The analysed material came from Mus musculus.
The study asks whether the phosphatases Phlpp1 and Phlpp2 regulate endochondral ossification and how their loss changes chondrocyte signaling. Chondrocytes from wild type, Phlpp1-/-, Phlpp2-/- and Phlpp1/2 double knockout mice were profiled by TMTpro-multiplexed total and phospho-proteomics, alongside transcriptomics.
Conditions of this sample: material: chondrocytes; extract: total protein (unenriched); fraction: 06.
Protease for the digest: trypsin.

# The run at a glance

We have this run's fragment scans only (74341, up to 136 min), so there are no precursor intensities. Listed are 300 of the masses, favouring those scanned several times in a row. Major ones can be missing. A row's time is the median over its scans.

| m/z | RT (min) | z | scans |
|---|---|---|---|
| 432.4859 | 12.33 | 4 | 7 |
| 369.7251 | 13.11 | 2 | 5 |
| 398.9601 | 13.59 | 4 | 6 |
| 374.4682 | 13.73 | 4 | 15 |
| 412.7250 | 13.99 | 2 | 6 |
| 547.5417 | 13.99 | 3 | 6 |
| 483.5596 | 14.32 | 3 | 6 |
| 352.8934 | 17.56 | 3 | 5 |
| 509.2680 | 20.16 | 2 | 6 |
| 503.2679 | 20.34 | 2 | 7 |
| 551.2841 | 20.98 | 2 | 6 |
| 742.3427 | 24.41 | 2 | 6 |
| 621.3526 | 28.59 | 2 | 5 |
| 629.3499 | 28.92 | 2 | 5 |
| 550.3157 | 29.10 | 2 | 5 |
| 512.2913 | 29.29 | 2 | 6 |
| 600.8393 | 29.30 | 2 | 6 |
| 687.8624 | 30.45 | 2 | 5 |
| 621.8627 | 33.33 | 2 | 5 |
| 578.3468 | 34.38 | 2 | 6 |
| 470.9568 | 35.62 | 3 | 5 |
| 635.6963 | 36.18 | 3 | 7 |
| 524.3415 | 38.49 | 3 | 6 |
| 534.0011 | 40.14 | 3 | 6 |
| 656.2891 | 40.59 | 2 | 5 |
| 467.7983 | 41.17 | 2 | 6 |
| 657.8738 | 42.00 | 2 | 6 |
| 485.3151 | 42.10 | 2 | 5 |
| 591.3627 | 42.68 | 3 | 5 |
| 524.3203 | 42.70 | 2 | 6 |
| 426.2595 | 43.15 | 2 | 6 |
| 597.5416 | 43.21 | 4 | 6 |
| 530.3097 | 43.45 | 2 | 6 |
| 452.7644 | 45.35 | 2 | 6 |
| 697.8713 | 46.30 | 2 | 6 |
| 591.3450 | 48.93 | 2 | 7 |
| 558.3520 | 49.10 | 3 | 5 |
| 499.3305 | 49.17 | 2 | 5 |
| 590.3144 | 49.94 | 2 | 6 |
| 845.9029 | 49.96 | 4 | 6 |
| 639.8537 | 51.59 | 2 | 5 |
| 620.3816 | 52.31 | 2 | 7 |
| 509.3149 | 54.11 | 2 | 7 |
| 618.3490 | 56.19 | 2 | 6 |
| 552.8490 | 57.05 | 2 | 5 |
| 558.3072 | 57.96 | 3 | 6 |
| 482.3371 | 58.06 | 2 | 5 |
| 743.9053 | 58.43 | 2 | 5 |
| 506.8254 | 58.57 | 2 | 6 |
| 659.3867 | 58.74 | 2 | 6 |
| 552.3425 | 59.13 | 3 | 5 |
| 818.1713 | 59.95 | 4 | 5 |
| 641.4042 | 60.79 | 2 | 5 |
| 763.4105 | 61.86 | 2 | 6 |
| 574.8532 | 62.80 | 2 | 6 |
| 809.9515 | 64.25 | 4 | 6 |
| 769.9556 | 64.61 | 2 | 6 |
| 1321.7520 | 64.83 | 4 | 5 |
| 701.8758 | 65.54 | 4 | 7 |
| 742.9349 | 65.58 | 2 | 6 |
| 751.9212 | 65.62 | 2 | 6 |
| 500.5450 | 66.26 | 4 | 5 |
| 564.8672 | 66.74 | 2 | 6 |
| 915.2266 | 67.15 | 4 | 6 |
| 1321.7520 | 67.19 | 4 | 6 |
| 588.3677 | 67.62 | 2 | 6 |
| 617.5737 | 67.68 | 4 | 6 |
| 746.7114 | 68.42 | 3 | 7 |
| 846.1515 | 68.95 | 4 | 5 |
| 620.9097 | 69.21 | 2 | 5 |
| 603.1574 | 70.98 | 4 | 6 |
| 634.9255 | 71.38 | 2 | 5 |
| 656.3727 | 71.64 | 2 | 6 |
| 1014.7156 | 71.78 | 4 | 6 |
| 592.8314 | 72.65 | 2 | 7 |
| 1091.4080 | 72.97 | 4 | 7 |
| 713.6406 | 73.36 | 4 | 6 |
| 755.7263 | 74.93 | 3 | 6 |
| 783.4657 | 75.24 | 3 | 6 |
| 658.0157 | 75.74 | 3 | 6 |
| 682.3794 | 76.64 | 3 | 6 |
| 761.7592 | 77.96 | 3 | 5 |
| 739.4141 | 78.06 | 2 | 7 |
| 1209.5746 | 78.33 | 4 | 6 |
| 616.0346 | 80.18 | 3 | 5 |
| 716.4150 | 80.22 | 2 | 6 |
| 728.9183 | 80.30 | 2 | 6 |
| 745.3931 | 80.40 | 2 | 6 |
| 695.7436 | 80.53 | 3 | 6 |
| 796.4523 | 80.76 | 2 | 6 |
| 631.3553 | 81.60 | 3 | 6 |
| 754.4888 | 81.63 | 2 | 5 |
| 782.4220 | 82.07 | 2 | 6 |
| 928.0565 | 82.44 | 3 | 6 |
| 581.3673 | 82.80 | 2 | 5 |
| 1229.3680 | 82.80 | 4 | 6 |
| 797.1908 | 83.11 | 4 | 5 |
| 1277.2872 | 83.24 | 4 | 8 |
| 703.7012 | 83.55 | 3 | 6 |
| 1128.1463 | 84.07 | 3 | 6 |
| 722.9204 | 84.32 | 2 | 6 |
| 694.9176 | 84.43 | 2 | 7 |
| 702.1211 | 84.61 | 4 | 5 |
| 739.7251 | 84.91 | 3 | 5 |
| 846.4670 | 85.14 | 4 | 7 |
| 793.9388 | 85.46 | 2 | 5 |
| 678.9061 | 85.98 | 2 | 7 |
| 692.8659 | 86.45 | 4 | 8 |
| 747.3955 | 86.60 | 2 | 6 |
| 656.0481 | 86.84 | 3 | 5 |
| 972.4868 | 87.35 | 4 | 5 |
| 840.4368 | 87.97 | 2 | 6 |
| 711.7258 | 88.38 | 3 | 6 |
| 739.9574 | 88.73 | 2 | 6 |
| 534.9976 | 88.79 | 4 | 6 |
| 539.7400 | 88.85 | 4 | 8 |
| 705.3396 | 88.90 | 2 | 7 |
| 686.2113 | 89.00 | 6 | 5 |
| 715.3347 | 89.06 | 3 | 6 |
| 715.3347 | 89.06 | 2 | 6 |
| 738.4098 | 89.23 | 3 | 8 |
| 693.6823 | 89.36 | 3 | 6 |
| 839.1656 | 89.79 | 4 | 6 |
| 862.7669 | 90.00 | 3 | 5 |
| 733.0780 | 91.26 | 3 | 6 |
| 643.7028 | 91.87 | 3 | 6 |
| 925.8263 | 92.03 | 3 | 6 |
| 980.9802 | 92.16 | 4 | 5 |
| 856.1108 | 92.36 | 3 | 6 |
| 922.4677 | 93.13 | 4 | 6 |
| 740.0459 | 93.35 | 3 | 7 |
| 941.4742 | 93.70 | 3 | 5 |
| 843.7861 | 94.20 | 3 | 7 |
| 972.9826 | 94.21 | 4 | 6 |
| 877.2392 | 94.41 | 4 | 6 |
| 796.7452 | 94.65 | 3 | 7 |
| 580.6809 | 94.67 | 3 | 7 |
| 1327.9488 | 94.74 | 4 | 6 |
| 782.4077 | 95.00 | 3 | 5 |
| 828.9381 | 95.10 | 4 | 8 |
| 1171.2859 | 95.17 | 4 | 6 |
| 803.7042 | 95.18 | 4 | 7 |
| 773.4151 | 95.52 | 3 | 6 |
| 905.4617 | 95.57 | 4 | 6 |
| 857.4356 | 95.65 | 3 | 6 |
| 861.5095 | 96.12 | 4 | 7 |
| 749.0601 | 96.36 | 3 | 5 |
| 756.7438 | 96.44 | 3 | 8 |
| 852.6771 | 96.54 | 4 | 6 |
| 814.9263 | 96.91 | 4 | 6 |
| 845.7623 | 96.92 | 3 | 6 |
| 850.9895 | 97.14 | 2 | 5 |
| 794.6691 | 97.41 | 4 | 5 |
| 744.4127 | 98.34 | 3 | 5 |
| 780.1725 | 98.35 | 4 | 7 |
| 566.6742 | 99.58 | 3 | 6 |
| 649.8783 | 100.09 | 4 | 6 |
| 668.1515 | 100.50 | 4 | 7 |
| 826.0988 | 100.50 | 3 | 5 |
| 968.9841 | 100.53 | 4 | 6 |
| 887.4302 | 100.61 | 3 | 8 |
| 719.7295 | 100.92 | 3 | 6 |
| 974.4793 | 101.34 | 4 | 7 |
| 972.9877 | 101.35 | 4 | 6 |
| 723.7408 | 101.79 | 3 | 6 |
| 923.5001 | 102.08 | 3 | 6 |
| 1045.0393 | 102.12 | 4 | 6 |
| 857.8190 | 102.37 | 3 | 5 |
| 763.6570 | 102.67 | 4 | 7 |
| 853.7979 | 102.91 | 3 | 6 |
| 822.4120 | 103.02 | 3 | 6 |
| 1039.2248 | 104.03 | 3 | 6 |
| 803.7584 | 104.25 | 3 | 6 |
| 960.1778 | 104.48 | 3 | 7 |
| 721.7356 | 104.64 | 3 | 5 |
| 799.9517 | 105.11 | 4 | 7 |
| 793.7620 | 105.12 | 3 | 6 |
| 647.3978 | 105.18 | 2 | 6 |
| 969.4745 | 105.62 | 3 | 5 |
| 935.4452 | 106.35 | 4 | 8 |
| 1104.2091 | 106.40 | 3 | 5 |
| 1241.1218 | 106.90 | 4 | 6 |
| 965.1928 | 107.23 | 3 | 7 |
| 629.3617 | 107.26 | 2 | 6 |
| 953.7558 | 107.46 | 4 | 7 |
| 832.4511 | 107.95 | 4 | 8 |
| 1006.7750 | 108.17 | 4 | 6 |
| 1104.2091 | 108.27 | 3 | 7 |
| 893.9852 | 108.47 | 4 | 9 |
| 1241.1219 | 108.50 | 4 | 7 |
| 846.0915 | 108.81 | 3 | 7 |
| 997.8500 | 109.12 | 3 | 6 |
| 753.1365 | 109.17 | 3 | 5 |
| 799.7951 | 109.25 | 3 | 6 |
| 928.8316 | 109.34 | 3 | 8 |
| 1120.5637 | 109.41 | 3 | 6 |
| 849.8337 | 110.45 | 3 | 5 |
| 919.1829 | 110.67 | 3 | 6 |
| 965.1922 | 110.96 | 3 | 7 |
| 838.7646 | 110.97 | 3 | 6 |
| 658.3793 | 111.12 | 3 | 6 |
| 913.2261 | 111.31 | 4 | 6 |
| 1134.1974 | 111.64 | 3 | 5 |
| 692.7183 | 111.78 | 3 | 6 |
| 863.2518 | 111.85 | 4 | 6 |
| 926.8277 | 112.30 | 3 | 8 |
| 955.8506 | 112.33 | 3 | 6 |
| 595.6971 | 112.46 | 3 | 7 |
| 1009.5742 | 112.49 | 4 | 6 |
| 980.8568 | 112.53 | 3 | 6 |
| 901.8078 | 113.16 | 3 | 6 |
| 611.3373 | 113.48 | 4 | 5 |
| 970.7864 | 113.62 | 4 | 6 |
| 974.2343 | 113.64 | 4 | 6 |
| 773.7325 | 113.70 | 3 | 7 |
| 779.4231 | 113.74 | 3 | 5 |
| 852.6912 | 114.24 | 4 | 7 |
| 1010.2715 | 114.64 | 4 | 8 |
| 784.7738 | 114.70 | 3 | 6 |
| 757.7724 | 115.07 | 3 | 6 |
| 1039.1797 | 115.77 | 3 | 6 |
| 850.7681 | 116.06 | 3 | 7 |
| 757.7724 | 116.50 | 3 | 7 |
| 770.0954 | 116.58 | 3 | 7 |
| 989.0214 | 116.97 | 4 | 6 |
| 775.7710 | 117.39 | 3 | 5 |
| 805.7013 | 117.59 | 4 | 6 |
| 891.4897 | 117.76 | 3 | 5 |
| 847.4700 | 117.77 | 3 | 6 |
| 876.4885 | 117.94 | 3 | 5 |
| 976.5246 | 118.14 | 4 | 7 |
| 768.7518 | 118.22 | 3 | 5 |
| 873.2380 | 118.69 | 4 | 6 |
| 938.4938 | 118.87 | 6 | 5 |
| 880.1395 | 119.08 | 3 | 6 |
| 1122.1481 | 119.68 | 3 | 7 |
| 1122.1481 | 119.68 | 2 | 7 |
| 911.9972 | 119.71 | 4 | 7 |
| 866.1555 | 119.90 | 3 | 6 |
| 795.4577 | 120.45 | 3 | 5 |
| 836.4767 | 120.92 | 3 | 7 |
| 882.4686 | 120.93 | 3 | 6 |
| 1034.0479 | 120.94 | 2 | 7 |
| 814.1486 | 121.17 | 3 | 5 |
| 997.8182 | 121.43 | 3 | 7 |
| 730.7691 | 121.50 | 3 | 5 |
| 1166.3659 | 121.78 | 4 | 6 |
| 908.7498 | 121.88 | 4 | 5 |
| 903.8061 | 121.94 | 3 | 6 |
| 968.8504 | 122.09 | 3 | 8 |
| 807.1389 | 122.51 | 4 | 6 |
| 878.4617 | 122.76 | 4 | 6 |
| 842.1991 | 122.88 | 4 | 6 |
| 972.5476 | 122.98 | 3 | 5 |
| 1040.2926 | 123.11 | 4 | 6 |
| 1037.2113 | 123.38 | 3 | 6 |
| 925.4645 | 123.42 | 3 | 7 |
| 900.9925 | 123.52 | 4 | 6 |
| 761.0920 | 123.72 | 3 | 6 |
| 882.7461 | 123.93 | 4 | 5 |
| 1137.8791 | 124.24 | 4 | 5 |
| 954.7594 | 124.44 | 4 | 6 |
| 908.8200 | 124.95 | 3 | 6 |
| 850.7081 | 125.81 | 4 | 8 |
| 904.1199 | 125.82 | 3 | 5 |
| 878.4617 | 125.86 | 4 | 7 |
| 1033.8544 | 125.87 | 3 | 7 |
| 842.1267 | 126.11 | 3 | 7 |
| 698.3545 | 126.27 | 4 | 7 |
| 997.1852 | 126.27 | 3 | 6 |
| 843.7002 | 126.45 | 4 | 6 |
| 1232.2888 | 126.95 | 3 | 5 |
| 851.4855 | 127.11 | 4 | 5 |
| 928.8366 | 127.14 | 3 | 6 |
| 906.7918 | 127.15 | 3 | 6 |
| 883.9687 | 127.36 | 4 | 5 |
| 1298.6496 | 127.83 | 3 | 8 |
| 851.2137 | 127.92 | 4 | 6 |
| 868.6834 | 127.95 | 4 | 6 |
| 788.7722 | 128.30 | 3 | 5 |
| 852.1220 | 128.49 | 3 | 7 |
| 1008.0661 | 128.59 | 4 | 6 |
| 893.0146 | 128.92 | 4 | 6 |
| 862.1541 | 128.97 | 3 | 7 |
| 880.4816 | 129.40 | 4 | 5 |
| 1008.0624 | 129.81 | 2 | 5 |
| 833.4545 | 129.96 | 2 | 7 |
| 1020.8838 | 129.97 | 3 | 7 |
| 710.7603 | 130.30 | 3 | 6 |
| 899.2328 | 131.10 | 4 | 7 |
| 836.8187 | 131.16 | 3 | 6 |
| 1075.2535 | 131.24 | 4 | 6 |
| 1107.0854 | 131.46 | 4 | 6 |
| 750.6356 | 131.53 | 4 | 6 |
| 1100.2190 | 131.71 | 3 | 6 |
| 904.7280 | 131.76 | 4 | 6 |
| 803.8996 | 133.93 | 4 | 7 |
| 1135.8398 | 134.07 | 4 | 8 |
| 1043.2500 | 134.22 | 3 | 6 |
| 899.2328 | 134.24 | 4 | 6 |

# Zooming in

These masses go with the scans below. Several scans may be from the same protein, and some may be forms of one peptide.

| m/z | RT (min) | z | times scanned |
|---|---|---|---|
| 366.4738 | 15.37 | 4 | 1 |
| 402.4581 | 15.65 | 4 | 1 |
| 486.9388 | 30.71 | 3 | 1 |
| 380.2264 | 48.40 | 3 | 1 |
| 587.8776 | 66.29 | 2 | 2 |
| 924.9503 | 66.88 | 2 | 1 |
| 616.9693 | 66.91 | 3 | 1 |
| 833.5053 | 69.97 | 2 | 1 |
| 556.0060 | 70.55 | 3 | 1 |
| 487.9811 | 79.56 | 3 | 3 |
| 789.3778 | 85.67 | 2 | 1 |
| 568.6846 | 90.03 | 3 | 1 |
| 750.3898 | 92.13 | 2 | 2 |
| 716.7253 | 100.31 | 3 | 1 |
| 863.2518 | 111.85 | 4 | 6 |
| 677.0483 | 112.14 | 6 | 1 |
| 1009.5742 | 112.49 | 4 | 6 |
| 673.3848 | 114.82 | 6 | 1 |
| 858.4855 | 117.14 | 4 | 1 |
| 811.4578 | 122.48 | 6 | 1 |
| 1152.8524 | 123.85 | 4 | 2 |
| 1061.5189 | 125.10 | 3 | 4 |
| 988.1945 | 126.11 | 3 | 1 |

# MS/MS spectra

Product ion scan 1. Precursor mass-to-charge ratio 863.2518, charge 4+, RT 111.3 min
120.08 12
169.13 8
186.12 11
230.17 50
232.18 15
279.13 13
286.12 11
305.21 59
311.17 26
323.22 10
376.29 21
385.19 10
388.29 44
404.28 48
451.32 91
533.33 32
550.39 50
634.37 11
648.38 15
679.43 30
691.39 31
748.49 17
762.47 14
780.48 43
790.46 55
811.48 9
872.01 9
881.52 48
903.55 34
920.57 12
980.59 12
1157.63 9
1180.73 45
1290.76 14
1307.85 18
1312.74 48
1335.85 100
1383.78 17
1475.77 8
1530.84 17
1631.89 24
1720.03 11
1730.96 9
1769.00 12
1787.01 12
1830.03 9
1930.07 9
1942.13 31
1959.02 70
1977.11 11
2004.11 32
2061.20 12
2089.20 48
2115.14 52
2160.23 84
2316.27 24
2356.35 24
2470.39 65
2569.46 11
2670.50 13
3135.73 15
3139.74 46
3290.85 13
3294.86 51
Best candidate: unidentified

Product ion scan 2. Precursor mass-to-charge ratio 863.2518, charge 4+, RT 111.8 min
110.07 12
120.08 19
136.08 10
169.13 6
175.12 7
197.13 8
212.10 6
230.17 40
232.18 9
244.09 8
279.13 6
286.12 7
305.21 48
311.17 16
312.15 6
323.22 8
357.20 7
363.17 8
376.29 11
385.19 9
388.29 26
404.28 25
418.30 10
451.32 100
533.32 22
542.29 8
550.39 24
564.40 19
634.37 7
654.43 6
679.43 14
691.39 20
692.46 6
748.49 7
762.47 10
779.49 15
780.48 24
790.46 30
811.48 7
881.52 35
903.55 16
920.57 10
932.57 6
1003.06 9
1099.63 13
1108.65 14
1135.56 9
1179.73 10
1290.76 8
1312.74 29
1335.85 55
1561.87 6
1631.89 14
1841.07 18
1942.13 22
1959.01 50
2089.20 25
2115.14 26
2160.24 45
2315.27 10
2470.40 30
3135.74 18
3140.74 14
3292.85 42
Best candidate: not identified

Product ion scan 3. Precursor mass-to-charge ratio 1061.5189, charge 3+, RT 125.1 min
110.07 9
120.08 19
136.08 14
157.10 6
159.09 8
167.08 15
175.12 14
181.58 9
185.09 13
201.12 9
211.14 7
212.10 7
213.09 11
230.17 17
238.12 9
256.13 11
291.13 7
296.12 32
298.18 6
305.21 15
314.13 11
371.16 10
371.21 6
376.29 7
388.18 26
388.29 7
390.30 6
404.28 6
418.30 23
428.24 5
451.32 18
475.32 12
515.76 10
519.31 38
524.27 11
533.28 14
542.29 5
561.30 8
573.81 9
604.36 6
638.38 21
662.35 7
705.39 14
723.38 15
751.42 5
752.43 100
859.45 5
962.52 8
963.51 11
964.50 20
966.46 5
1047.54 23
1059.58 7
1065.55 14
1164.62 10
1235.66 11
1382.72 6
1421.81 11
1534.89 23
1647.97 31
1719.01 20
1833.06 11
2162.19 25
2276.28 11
Best candidate: [TMTpro]-IGYNPDTVAFVPISGWNGDNMLEPSAN (confidence 0.90)
From: Elongation factor 1-alpha 1 (Eef1a1, P10126)
Annotation: 120.08 imm(F), 136.08 imm(Y), 159.09 imm(W), 238.12 internal PSA-18, 256.13 internal PSA, 291.13 y3, 296.12 internal PDT-18, 298.18 internal PIS, 305.21 cleaved tag, 314.13 internal PDT, 371.16 y4-17, 388.18 y4, 390.30 a1, 418.30 b1, 475.32 b2, 638.38 b3, 752.43 b4, 964.50 b6, 1047.54 b7-18, 1065.55 b7, 1164.62 b8, 1235.66 b9, 1382.72 b10

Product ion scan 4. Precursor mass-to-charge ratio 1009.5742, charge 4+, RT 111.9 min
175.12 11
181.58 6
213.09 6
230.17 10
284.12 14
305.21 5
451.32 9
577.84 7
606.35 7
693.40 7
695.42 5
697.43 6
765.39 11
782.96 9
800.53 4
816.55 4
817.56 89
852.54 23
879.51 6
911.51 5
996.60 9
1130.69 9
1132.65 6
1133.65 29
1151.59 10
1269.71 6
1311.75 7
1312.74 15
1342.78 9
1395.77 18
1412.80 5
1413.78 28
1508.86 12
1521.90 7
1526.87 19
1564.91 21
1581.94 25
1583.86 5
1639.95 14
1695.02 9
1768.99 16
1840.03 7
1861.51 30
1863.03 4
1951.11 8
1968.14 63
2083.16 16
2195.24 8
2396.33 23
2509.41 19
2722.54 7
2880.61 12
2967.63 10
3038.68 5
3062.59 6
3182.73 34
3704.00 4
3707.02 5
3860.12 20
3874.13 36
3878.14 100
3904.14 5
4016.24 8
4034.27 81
Best candidate: [TMTpro]-K[TMTpro]DGSASGTTLLEALDC[Carbamidomethyl]ILPPTRPTDK[TMTpro]PLR (confidence 0.98)
From: Elongation factor 1-alpha 1 (Eef1a1, P10126)
Annotation: 175.12 y1, 305.21 cleaved tag, 577.84 b6^2, 606.35 b7^2, 782.96 y11-17^2, 800.53 y4-17, 817.56 y4, 852.54 b2, 911.51 b13-18^2, 996.60 b4, 1130.69 y7, 1311.75 y20^2, 1312.74 b8, 1395.77 b9-18, 1412.80 y22^2, 1413.78 b9, 1508.86 b10-18, 1526.87 b10, 1564.91 y11-17, 1581.94 y11, 1583.86 y27-17^2, 1639.95 b11, 1695.02 y12, 1768.99 b12, 1840.03 b13, 1951.11 y14-17, 1968.14 y14, 2083.16 y15, 2396.33 y18, 2509.41 y19

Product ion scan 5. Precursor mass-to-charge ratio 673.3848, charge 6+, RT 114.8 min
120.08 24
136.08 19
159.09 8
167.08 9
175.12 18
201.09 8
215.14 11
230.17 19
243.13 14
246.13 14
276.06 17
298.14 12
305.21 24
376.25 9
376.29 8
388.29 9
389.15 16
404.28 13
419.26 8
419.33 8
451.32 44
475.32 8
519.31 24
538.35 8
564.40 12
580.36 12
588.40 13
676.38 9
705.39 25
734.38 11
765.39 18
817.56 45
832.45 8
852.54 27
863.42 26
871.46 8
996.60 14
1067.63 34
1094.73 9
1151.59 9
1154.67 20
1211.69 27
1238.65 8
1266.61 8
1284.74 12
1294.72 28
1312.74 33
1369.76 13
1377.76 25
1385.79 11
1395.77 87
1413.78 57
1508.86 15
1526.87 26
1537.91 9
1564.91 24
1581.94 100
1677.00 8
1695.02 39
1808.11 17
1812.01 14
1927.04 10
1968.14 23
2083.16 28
Same neutral mass as scan 4, at another charge, but 3 min later. Shared peaks include scan 4's b9, b10, y1, y4, y11, y12, y14 and y15.
Best candidate: [TMTpro]-K[TMTpro]DGSASGTTLLEALDC[Carbamidomethyl]ILPPTRPTDK[TMTpro]PLR (confidence 0.99)
From: Elongation factor 1-alpha 1 (Eef1a1, P10126)
Annotation: 175.12 y1, 201.09 internal EA, 215.14 internal TL, 243.13 internal LE, 276.06 internal DC[Carbamidomethyl], 305.21 cleaved tag, 389.15 internal LDC[Carbamidomethyl], 817.56 y4, 852.54 b2, 996.60 b4, 1067.63 b5, 1154.67 b6, 1211.69 b7, 1284.74 a8, 1294.72 b8-18, 1312.74 b8, 1385.79 a9, 1395.77 b9-18, 1413.78 b9, 1508.86 b10-18, 1526.87 b10, 1564.91 y11-17, 1581.94 y11, 1695.02 y12, 1808.11 y13, 1968.14 y14, 2083.16 y15

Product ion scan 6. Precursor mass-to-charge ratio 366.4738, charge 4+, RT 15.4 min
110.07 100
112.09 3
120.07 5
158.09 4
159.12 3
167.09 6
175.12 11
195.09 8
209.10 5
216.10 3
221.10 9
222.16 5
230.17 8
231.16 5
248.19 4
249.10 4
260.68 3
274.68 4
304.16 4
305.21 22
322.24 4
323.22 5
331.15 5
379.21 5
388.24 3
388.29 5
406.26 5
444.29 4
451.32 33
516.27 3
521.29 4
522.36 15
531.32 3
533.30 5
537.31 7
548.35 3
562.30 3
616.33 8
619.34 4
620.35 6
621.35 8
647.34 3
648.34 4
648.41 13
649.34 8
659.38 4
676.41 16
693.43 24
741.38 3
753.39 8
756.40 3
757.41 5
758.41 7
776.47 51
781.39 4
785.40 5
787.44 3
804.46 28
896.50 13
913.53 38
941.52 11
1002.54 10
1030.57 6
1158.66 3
Best candidate: [TMTpro]-RSQQHAK[TMTpro] (confidence 0.95)
From: RNA polymerase II-associated factor 1 homolog (Paf1, Q8K2T8)
Annotation: 110.07 imm(H), 112.09 imm(R-17), 231.16 b1^2, 274.68 b2^2, 305.21 cleaved tag, 451.32 y1, 522.36 y2, 531.32 b2-17, 548.35 b2, 648.41 a3, 659.38 b3-17, 676.41 b3, 776.47 a4, 787.44 b4-17, 804.46 b4, 913.53 a5, 941.52 b5

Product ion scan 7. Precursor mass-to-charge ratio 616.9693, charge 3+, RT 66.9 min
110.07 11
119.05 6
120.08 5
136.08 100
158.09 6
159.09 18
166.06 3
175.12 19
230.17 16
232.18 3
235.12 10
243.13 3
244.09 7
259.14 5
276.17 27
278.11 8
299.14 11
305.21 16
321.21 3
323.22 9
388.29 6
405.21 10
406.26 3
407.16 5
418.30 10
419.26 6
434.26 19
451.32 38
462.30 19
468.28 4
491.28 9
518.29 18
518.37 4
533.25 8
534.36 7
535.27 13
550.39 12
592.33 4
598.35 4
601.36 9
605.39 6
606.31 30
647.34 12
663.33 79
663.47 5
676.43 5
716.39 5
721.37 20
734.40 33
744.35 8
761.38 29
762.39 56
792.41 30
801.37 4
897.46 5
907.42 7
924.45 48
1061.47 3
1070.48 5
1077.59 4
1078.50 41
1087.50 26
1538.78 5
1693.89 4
Best candidate: [TMTpro]-EGDGVYYNELETR (confidence 0.99)
From: RNA polymerase II-associated factor 1 homolog (Paf1, Q8K2T8)
Annotation: 136.08 imm(Y), 158.09 y1-17, 175.12 y1, 243.13 internal EL, 244.09 internal NE, 259.14 y2-17, 276.17 y2, 278.11 internal YN, 305.21 cleaved tag, 405.21 y3, 406.26 a1, 407.16 internal YNE, 434.26 b1, 491.28 b2, 518.29 y4, 606.31 b3, 647.34 y5, 663.33 b4, 734.40 a5, 744.35 y6-17, 761.38 y6, 762.39 b5, 907.42 y7-17, 924.45 y7, 1070.48 y8-17, 1087.50 y8

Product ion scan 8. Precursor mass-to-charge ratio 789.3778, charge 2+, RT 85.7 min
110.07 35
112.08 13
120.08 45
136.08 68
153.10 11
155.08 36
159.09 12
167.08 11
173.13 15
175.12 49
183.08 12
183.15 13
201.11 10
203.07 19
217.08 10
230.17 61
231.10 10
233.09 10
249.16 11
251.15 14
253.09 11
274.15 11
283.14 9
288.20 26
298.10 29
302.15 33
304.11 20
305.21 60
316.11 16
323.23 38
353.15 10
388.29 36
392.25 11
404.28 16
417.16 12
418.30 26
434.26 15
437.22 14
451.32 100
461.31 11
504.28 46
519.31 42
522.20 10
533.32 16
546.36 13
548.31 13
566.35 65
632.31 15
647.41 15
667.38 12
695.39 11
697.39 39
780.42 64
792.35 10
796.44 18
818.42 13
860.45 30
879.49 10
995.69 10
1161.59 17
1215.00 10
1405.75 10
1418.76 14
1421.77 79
Best candidate: [Acetyl]-ASDTPGFYMDK[TMTpro] (confidence 0.99)
From: Interferon-induced, double-stranded RNA-activated protein kinase (Eif2ak2, Q03963)
Annotation: 120.08 imm(F), 136.08 imm(Y), 183.08 b2-18, 298.10 b3-18, 302.15 internal PGF, 304.11 internal SDT, 305.21 cleaved tag, 316.11 b3, 417.16 b4, 451.32 y1, 566.35 y2, 697.39 y3, 860.45 y4, 1161.59 y7

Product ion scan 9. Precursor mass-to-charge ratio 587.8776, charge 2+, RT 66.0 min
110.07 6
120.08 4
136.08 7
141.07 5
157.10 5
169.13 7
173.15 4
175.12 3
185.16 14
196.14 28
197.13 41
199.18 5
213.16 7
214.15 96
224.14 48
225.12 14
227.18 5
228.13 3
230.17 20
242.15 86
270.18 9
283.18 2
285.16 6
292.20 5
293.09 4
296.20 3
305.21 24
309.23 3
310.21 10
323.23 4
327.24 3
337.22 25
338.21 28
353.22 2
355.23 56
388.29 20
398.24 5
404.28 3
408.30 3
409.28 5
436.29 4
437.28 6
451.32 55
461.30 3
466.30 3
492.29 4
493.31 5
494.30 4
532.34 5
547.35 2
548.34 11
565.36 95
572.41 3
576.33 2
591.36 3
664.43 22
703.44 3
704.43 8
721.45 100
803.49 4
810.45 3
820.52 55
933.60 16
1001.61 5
Best candidate: QLIVGVNK[TMTpro] (confidence 0.98)
From: Elongation factor 1-alpha 1 (Eef1a1, P10126) (or a close relative)
Annotation: 157.10 internal VG, 185.16 internal IV-28, 199.18 internal LI-28, 213.16 internal IV, 214.15 a2, 224.14 b2-18, 225.12 b2-17, 227.18 internal LI, 242.15 b2, 270.18 internal IVG, 305.21 cleaved tag, 327.24 a3, 337.22 b3-18, 338.21 b3-17, 355.23 b3, 436.29 b4-18, 437.28 b4-17, 451.32 y1, 493.31 b5-18, 494.30 b5-17, 547.35 y2-18, 548.34 y2-17, 565.36 y2, 664.43 y3, 703.44 y4-18, 704.43 y4-17, 721.45 y4, 803.49 y5-17, 820.52 y5, 933.60 y6

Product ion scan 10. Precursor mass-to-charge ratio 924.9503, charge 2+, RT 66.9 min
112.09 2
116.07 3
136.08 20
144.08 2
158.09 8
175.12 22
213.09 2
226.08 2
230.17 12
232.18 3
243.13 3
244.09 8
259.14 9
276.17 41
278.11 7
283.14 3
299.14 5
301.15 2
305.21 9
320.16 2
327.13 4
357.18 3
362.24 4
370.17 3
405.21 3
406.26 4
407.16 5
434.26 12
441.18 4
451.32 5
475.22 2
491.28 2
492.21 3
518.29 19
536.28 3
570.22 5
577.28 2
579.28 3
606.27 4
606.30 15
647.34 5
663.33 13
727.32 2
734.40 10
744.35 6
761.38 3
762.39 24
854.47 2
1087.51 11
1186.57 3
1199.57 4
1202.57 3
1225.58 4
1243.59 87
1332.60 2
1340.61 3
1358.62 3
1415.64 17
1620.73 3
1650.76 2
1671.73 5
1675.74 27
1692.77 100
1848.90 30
Same neutral mass as scan 7, in a different charge state and at about the same time. The peaks in common include scan 7's b5, y1, y2, y3, y4, y5, y6 and y8.
Best candidate: [TMTpro]-EGDGVYYNELETR (confidence 0.99)
From: RNA polymerase II-associated factor 1 homolog (Paf1, Q8K2T8)
Annotation: 112.09 imm(R-17), 136.08 imm(Y), 158.09 y1-17, 175.12 y1, 226.08 internal NE-18, 243.13 internal EL, 244.09 internal NE, 259.14 y2-17, 276.17 y2, 278.11 internal YN, 299.14 internal YY-28, 305.21 cleaved tag, 320.16 internal GVY, 327.13 internal YY, 357.18 internal NEL, 405.21 y3, 406.26 a1, 407.16 internal YNE, 434.26 b1, 441.18 internal YYN, 491.28 b2, 518.29 y4, 570.22 internal YYNE, 606.30 b3, 647.34 y5, 663.33 b4, 734.40 a5, 744.35 y6-17, 761.38 y6, 762.39 b5, 1087.51 y8, 1186.57 y9, 1202.57 b8, 1225.58 y10-18, 1243.59 y10, 1340.61 y11-18, 1358.62 y11, 1415.64 y12, 1848.90 precursor

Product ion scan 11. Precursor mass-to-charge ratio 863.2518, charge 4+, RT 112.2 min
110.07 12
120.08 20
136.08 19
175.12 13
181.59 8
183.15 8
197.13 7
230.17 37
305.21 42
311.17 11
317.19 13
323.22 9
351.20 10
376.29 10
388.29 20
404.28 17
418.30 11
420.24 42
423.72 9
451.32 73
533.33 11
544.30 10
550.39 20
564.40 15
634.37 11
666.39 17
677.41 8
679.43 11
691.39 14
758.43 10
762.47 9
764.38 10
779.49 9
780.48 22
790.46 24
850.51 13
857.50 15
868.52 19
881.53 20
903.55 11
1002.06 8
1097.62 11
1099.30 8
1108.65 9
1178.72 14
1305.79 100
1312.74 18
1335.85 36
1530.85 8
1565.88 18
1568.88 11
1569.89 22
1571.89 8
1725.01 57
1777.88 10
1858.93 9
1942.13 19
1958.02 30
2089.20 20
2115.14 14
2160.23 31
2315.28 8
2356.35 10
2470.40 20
Best candidate: unidentified

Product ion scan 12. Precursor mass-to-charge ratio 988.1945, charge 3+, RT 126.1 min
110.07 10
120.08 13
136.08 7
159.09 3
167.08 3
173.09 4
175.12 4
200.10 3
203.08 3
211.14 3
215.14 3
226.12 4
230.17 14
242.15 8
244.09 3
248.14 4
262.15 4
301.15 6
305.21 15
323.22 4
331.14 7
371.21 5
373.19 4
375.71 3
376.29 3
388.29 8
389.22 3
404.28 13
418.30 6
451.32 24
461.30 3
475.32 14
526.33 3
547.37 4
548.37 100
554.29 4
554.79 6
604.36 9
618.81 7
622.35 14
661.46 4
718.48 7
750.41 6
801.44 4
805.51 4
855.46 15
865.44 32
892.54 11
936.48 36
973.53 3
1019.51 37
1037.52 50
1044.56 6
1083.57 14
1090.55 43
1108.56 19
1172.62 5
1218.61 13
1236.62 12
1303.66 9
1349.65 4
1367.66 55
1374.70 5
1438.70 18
Best candidate: [TMTpro]-VAM[Oxidation]QDATAQMAMLQFISSGLPK[TMTpro] (confidence 0.99)
From: Aconitate hydratase, mitochondrial (Aco2, Q99KI0)
Annotation: 120.08 imm(F), 173.09 internal AT, 200.10 internal AQ, 203.08 internal MA, 211.14 internal LP, 242.15 internal LQ, 244.09 internal QD, 301.15 internal TAQ, 305.21 cleaved tag, 331.14 internal AQM, 373.19 internal MLQ, 376.29 a1, 389.22 internal LQF, 404.28 b1, 451.32 y1, 475.32 b2, 548.37 y2, 622.35 b3, 661.46 y3, 718.48 y4, 750.41 b4, 801.44 b5-64, 805.51 y5, 855.46 y13-17^2, 865.44 b5, 892.54 y6, 936.48 b6, 973.53 b7-64, 1019.51 b7-18, 1037.52 b7, 1044.56 b8-64, 1090.55 b8-18, 1108.56 b8, 1172.62 b9-64, 1218.61 b9-18, 1236.62 b9, 1303.66 b10-64, 1349.65 b10-18, 1367.66 b10, 1374.70 b11-64, 1438.70 b11

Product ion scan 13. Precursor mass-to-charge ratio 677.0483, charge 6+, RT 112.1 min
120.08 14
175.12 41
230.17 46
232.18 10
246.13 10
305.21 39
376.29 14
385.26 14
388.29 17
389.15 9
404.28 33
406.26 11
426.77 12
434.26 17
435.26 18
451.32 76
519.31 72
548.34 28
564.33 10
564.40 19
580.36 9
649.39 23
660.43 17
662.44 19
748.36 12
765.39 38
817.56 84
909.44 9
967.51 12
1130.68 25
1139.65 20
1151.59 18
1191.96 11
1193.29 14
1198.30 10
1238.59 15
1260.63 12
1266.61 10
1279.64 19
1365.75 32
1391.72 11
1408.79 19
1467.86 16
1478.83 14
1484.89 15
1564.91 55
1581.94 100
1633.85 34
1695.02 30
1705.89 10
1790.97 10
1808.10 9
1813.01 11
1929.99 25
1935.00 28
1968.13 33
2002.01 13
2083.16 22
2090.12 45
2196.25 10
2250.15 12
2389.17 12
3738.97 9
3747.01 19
Best candidate: [TMTpro]-K[TMTpro]DGSASGTTLLEALDC[Carbamidomethyl]ILPPTRPTDK[TMTpro]PLR with a sodium ion in place of a proton (+21.982 Da) (unlocalised) (confidence 0.40)
From: Elongation factor 1-alpha 1 (Eef1a1, P10126), if the peptide is right
Annotation: 175.12 y1, 305.21 cleaved tag, 385.26 y3, 389.15 internal LDC[Carbamidomethyl], 426.77 b2^2, 817.56 y4, 1130.68 y7, 1467.86 y10-17, 1484.89 y10, 1564.91 y11-17, 1581.94 y11, 1695.02 y12, 1790.97 b12, 1808.10 y13, 1968.13 y14, 2083.16 y15, 2090.12 b15, 2196.25 y16, 2250.15 b16

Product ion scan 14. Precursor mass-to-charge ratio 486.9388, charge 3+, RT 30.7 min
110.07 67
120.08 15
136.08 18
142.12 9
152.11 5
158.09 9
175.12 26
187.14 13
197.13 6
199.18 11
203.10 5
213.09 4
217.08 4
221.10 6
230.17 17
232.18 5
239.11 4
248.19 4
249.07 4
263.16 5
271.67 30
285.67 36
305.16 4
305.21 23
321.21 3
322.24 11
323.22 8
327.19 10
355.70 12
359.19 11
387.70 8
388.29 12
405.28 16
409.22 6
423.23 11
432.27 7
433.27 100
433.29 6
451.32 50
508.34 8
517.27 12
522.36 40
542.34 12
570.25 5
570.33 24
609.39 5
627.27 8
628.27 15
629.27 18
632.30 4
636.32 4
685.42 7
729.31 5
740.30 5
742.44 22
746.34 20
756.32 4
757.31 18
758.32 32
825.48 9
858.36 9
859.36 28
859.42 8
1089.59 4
Best candidate: [TMTpro]-QHM[Oxidation]GYAK[TMTpro] (confidence 0.99)
From: Luc7-like protein 3 (Luc7l3, Q5SUF2)
Annotation: 110.07 imm(H), 136.08 imm(Y), 285.67 b2^2, 305.21 cleaved tag, 359.19 b3^2, 387.70 b4^2, 405.28 a1, 433.27 b1, 451.32 y1, 522.36 y2, 542.34 a2, 570.33 b2, 685.42 y3, 742.44 y4, 825.48 y5-64

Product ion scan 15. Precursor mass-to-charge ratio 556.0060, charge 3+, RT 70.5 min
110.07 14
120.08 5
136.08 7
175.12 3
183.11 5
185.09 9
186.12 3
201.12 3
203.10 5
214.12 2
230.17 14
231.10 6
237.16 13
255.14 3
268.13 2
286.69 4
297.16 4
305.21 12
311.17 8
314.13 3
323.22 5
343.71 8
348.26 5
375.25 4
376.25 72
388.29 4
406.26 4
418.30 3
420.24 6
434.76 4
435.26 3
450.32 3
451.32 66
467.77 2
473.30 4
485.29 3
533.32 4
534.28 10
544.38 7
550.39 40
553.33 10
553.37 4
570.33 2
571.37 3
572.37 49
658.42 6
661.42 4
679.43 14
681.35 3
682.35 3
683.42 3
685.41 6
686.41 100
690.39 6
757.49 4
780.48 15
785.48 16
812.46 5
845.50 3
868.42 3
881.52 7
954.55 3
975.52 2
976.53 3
Best candidate: [TMTpro]-APVNVTTEVK[TMTpro] (confidence 0.99)
From: Elongation factor 1-alpha 1 (Eef1a1, P10126)
Annotation: 183.11 internal VT-18, 185.09 internal TT-18, 186.12 internal VN-28, 201.12 internal VT, 203.10 internal TT, 214.12 internal VN, 231.10 internal TE, 305.21 cleaved tag, 311.17 internal PVN, 348.26 a1, 376.25 b1, 451.32 y1, 473.30 b2, 544.38 a3, 550.39 y2, 572.37 b3, 658.42 a4, 661.42 y3-18, 679.43 y3, 686.41 b4, 757.49 a5, 780.48 y4, 785.48 b5, 881.52 y5

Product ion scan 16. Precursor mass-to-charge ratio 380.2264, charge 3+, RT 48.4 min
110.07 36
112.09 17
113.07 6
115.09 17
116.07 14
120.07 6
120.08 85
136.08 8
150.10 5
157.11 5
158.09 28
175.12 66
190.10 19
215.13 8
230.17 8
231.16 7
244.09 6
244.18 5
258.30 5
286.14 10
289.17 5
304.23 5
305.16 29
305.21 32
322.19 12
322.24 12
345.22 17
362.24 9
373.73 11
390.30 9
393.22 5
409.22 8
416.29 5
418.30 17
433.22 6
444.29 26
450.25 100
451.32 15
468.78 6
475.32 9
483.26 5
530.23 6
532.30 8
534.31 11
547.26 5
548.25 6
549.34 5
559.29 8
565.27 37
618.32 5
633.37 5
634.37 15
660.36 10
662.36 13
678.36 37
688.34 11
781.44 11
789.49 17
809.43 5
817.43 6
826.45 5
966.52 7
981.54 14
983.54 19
Best candidate: [TMTpro]-RLDGAFR (confidence 0.99)
From: YTH domain-containing family protein 1 (Ythdf1, P59326)
Annotation: 112.09 imm(R-17), 120.08 imm(F), 157.11 y1-18, 158.09 y1-17, 175.12 y1, 231.16 b1^2, 244.09 internal DGA, 286.14 internal LDG, 305.16 y2-17, 305.21 cleaved tag, 322.19 y2, 345.22 b3^2, 373.73 b4^2, 393.22 y3, 433.22 y4-17, 450.25 y4, 547.26 y5-18, 548.25 y5-17, 565.27 y5, 678.36 y6

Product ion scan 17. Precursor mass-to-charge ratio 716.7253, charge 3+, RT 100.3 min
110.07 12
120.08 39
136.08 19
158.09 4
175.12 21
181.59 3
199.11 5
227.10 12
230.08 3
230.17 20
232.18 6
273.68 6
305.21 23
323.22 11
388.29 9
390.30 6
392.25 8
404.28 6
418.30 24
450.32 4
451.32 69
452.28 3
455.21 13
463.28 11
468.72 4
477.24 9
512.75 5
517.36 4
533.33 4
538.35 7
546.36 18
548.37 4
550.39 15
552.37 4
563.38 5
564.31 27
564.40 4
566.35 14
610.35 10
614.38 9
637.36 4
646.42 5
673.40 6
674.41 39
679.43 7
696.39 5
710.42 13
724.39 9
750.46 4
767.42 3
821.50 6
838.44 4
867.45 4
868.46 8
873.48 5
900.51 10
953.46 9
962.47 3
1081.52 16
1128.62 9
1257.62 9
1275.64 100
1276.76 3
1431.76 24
Best candidate: [TMTpro]-IQQPELDFYC[Carbamidomethyl]VK[TMTpro] (confidence 0.99)
From: Ubiquitin carboxyl-terminal hydrolase MINDY-1 (Mindy1, Q76LS9)
Annotation: 120.08 imm(F), 136.08 imm(Y), 305.21 cleaved tag, 390.30 a1, 418.30 b1, 451.32 y1, 455.21 internal PELD, 546.36 b2, 550.39 y2, 646.42 a3, 674.41 b3, 710.42 y3, 873.48 y4, 900.51 b5, 1128.62 b7

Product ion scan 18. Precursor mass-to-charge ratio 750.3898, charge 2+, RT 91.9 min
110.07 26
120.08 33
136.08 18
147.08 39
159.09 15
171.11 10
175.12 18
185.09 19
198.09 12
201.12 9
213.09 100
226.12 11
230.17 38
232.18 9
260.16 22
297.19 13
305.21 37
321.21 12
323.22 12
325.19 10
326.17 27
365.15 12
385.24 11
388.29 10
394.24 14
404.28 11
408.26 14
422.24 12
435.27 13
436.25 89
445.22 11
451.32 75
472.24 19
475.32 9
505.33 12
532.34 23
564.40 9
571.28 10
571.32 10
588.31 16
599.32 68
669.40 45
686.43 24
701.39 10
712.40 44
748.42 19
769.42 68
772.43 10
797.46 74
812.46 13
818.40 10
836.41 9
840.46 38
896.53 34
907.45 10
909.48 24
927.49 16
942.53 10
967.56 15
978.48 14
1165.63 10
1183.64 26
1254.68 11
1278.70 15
Best candidate: [TMTpro]-MYLGASTPDLQ (confidence 0.99)
From: Sulfiredoxin-1 (Srxn1, Q9D975)
Annotation: 136.08 imm(Y), 147.08 y1, 260.16 y2, 305.21 cleaved tag, 326.17 internal PDL, 408.26 a1, 436.25 b1, 472.24 y4, 571.32 a2, 599.32 b2, 712.40 b3, 769.42 b4, 812.46 a5, 840.46 b5, 909.48 b6-18, 927.49 b6
Probable second peptide in the scan: [TMTpro]-GLGHQVATDALVAMEK[TMTpro] (3+), giving 451.32 y1, 475.32 b2, 532.34 b3, 669.40 b4, 797.46 b5, 896.53 b6, 967.56 b7, 1183.64 b9, 1254.68 b10

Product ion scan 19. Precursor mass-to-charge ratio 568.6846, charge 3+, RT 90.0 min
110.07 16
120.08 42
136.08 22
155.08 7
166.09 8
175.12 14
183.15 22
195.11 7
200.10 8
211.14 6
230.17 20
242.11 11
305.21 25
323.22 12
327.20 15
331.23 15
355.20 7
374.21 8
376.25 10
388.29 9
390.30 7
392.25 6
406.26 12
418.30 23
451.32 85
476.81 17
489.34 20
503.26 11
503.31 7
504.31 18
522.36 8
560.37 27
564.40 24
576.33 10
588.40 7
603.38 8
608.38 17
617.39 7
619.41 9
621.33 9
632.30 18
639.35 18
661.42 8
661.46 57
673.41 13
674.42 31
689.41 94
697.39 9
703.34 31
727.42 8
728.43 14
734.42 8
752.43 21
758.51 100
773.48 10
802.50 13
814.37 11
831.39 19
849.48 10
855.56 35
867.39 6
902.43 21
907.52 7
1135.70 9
Best candidate: SGPIVGGALPPPPIK[TMTpro] (confidence 0.99)
From: YTH domain-containing family protein 1 (Ythdf1, P59326)
Annotation: 242.11 b3, 305.21 cleaved tag, 327.20 a4, 331.23 y3^2, 355.20 b4, 451.32 y1, 476.81 y6^2, 564.40 y2, 621.33 b8-18, 639.35 b8, 661.46 y3, 734.42 b9-18, 752.43 b9, 758.51 y4, 849.48 b10, 855.56 y5

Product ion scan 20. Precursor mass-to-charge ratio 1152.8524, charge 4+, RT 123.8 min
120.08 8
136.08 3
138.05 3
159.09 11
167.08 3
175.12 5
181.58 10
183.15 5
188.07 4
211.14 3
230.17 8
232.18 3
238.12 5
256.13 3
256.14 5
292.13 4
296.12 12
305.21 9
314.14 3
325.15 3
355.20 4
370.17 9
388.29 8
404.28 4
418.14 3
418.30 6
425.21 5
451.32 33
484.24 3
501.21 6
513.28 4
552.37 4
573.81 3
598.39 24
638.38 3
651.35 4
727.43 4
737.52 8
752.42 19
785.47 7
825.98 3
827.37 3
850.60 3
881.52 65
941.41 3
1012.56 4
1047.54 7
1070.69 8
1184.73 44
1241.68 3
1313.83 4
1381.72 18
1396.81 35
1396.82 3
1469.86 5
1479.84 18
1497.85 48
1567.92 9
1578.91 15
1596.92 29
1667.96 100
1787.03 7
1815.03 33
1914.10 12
Best candidate: [TMTpro]-K[TMTpro]IGYNPDTVAFVPISGWNGDNMLEPSANMPWFK[TMTpro] (confidence 0.90)
From: Elongation factor 1-alpha 1 (Eef1a1, P10126)
Annotation: 120.08 imm(F), 136.08 imm(Y), 159.09 imm(W), 183.15 internal PI-28, 211.14 internal PI, 238.12 internal PSA-18, 256.13 internal PSA, 296.12 internal PDT-18, 305.21 cleaved tag, 314.14 internal PDT, 355.20 internal PISG, 370.17 internal PSAN, 418.14 internal GDNM, 451.32 y1, 484.24 internal PDTVA, 501.21 internal PSANM, 598.39 y2, 737.52 b1, 850.60 b2, 881.52 y4, 1012.56 y5, 1070.69 b4, 1184.73 b5, 1381.72 y9, 1396.81 b7, 1469.86 a8, 1479.84 b8-18, 1497.85 b8, 1578.91 b9-18, 1596.92 b9, 1667.96 b10, 1787.03 a11, 1815.03 b11, 1914.10 b12

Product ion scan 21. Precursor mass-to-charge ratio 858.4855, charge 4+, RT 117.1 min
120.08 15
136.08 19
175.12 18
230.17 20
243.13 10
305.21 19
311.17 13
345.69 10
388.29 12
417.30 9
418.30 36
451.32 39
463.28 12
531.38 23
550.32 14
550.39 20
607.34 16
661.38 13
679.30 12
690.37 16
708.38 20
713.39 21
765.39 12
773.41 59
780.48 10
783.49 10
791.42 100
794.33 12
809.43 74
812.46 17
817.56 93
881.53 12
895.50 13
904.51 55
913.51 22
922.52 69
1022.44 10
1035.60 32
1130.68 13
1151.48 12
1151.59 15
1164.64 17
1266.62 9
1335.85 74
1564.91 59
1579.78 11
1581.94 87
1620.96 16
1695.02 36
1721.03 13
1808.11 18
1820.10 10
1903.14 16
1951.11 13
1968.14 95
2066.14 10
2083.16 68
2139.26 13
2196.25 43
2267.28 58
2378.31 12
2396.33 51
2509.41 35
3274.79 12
Relative to scan 5, this peptide measures about 604.35 Da lighter. The peaks in common include scan 5's y1, y4, y11, y12, y13, y14 and y15. Moved by the same mass: scan 5's b5 to 463.28 (b2 here), b6 to 550.32 (b3 here), b7 to 607.34 (b4 here), b8 to 708.38 (b5 here), b9 to 809.43 (b6 here).
Best candidate: [TMTpro]-SASGTTLLEALDC[Carbamidomethyl]ILPPTRPTDK[TMTpro]PLR (confidence 0.99)
From: Elongation factor 1-alpha 1 (Eef1a1, P10126)
Annotation: 175.12 y1, 243.13 internal LE, 305.21 cleaved tag, 463.28 b2, 550.32 b3, 607.34 b4, 690.37 b5-18, 708.38 b5, 791.42 b6-18, 809.43 b6, 817.56 y4, 904.51 b7-18, 922.52 b7, 1035.60 b8, 1130.68 y7, 1164.64 b9, 1564.91 y11-17, 1581.94 y11, 1695.02 y12, 1808.11 y13, 1951.11 y14-17, 1968.14 y14, 2066.14 y15-17, 2083.16 y15, 2196.25 y16, 2267.28 y17, 2378.31 y18-18, 2396.33 y18, 2509.41 y19

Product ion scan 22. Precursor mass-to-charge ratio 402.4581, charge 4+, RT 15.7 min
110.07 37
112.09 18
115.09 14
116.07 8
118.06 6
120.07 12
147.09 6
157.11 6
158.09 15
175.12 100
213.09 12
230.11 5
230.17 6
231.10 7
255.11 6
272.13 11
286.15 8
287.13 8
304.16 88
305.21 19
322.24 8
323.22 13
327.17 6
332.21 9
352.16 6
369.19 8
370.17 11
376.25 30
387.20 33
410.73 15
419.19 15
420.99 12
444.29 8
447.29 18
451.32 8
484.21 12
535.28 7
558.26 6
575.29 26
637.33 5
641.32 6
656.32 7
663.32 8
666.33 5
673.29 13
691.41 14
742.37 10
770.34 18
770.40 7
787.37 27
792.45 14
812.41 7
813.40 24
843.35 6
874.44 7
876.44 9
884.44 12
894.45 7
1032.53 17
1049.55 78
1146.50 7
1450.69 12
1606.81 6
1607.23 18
Best candidate: [TMTpro]-RTEEPDRDER (confidence 0.99)
From: Luc7-like protein 3 (Luc7l3, Q5SUF2)
Annotation: 112.09 imm(R-17), 157.11 y1-18, 158.09 y1-17, 175.12 y1, 286.15 y2-18, 287.13 y2-17, 304.16 y2, 305.21 cleaved tag, 369.19 internal PDR, 410.73 b4^2, 419.19 y3, 484.21 internal PDRD, 558.26 y4-17, 575.29 y4, 673.29 y5-17, 691.41 b3, 770.34 y6-17, 787.37 y6, 1032.53 b6, 1146.50 y9, 1606.81 precursor

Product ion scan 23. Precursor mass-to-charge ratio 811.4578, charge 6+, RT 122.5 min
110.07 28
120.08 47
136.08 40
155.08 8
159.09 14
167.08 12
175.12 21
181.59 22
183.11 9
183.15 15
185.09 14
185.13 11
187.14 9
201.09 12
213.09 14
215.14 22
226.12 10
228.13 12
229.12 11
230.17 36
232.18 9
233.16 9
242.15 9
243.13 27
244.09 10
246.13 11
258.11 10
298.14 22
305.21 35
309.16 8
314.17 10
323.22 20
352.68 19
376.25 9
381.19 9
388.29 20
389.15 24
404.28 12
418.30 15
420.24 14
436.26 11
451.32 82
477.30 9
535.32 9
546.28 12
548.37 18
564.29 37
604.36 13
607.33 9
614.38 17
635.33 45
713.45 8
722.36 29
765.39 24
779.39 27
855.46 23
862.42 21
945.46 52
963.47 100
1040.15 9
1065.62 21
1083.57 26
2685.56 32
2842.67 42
Best candidate: [TMTpro]-DGSASGTTLLEALDC[Carbamidomethyl]ILPPTRPTDK[TMTpro]PLRLPLQDVYK[TMTpro] (confidence 0.90)
From: Elongation factor 1-alpha 1 (Eef1a1, P10126)
Annotation: 136.08 imm(Y), 305.21 cleaved tag, 314.17 internal LEA, 389.15 internal LDC[Carbamidomethyl], 420.24 b1, 451.32 y1, 546.28 b3-18, 564.29 b3, 607.33 a4, 614.38 y2, 635.33 b4, 713.45 y3, 722.36 b5, 779.39 b6, 862.42 b7-18, 963.47 b8-18, 2842.67 y19

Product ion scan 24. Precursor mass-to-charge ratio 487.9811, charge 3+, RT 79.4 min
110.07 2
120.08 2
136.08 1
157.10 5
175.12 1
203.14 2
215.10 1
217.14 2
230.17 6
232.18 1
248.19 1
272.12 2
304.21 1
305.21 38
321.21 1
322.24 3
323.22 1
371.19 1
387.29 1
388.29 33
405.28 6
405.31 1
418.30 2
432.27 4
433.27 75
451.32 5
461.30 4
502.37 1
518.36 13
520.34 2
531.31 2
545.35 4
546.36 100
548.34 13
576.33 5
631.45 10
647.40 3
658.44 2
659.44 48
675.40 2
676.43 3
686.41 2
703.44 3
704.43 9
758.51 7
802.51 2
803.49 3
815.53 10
Best candidate: [TMTpro]-QLIVGVN[Ammonia-loss]K[TMTpro] (confidence 0.75)
From: Elongation factor 1-alpha 1 (Eef1a1, P10126) (or a close relative), if the peptide is right
Annotation: 157.10 internal VG, 305.21 cleaved tag, 405.28 a1, 433.27 b1, 451.32 y1, 518.36 a2, 531.31 y2-17, 546.36 b2, 548.34 y2, 631.45 a3, 647.40 y3, 659.44 b3, 686.41 y4-18, 704.43 y4, 758.51 b4, 803.49 y5, 815.53 b5

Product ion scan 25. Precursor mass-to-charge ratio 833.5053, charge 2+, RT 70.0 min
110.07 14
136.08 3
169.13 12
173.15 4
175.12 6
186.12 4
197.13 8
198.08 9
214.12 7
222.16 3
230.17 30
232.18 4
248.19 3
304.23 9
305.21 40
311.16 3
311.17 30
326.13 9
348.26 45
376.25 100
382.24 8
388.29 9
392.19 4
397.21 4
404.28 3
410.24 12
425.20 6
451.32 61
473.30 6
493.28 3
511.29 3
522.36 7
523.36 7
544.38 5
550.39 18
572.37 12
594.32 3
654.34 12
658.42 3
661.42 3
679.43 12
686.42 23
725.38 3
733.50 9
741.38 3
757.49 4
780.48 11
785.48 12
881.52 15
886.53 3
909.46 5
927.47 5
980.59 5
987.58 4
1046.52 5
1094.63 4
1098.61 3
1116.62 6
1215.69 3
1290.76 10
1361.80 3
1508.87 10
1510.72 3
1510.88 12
The same neutral mass as scan 15, at another charge. The peaks in common include scan 15's b3, b4, b5, y1, y2, y3, y4 and y5.
Best candidate: [TMTpro]-APVNVTTEVK[TMTpro] (confidence 0.99)
From: Elongation factor 1-alpha 1 (Eef1a1, P10126)
Annotation: 169.13 internal PV-28, 186.12 internal VN-28, 197.13 internal PV, 214.12 internal VN, 305.21 cleaved tag, 311.17 internal PVN, 348.26 a1, 376.25 b1, 410.24 internal PVNV, 451.32 y1, 473.30 b2, 511.29 internal PVNVT, 544.38 a3, 550.39 y2, 572.37 b3, 658.42 a4, 661.42 y3-18, 679.43 y3, 686.42 b4, 757.49 a5, 780.48 y4, 785.48 b5, 881.52 y5, 886.53 b6, 980.59 y6, 987.58 b7, 1094.63 y7, 1098.61 b8-18, 1116.62 b8, 1215.69 b9, 1290.76 y9

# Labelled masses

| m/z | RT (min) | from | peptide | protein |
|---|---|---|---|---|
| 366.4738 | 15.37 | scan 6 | [TMTpro]-RSQQHAK[TMTpro] | Paf1 |
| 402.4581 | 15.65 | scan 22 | [TMTpro]-RTEEPDRDER | Luc7l3 |
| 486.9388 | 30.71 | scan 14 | [TMTpro]-QHM[Oxidation]GYAK[TMTpro] | Luc7l3 |
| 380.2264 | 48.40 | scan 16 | [TMTpro]-RLDGAFR | Ythdf1 |
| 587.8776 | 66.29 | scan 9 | QLIVGVNK[TMTpro] | Eef1a1 (or a close relative) |
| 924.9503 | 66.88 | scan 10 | [TMTpro]-EGDGVYYNELETR | Paf1 |
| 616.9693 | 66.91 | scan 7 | [TMTpro]-EGDGVYYNELETR | Paf1 |
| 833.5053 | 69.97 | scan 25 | [TMTpro]-APVNVTTEVK[TMTpro] | Eef1a1 |
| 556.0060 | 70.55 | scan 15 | [TMTpro]-APVNVTTEVK[TMTpro] | Eef1a1 |
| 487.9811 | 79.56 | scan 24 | [TMTpro]-QLIVGVN[Ammonia-loss]K[TMTpro] (uncertain) | Eef1a1 (or a close relative), if the peptide is right |
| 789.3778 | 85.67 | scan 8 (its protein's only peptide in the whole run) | [Acetyl]-ASDTPGFYMDK[TMTpro] | Eif2ak2 (rests on one peptide) |
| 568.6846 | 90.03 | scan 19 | SGPIVGGALPPPPIK[TMTpro] | Ythdf1 |
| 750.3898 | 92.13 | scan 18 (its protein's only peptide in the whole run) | [TMTpro]-MYLGASTPDLQ | Srxn1 (rests on one peptide) |
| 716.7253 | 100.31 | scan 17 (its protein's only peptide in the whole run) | [TMTpro]-IQQPELDFYC[Carbamidomethyl]VK[TMTpro] | Mindy1 (rests on one peptide) |
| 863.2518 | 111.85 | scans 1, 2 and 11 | unknown | - |
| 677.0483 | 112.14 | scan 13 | [TMTpro]-K[TMTpro]DGSASGTTLLEALDC[Carbamidomethyl]ILPPTRPTDK[TMTpro]PLR + a sodium ion in place of a proton (+21.982 Da) (site open) (only a guess) | Eef1a1, if the peptide is right |
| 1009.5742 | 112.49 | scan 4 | [TMTpro]-K[TMTpro]DGSASGTTLLEALDC[Carbamidomethyl]ILPPTRPTDK[TMTpro]PLR | Eef1a1 |
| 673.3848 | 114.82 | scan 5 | [TMTpro]-K[TMTpro]DGSASGTTLLEALDC[Carbamidomethyl]ILPPTRPTDK[TMTpro]PLR | Eef1a1 |
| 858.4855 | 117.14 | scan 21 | [TMTpro]-SASGTTLLEALDC[Carbamidomethyl]ILPPTRPTDK[TMTpro]PLR | Eef1a1 |
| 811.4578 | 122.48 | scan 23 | [TMTpro]-DGSASGTTLLEALDC[Carbamidomethyl]ILPPTRPTDK[TMTpro]PLRLPLQDVYK[TMTpro] | Eef1a1 |
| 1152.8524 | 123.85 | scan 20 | [TMTpro]-K[TMTpro]IGYNPDTVAFVPISGWNGDNMLEPSANMPWFK[TMTpro] | Eef1a1 |
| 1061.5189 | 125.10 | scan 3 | [TMTpro]-IGYNPDTVAFVPISGWNGDNMLEPSAN | Eef1a1 |
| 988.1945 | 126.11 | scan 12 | [TMTpro]-VAM[Oxidation]QDATAQMAMLQFISSGLPK[TMTpro] | Aco2 |

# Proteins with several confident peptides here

- Scans 3, 4, 5, 9, 15, 20, 21, 23 and 25: 7 peptides of Elongation factor 1-alpha 1 (Eef1a1, P10126). These scans cover residues 147-154, 180-212, 219-255 and 281-290 of its 462 residues. 1 of the peptides could also come from a close relative. Scans 13 and 24 may belong here too.
- Scans 6, 7 and 10: 2 peptides of RNA polymerase II-associated factor 1 homolog (Paf1, Q8K2T8). These scans cover residues 120-126 and 317-329 of its 535 residues.
- Scans 14 and 22: 2 peptides of Luc7-like protein 3 (Luc7l3, Q5SUF2). These scans cover residues 216-222 and 237-246 of its 432 residues.
- Scans 16 and 19: 2 peptides of YTH domain-containing family protein 1 (Ythdf1, P59326). These scans cover residues 252-266 and 420-426 of its 559 residues.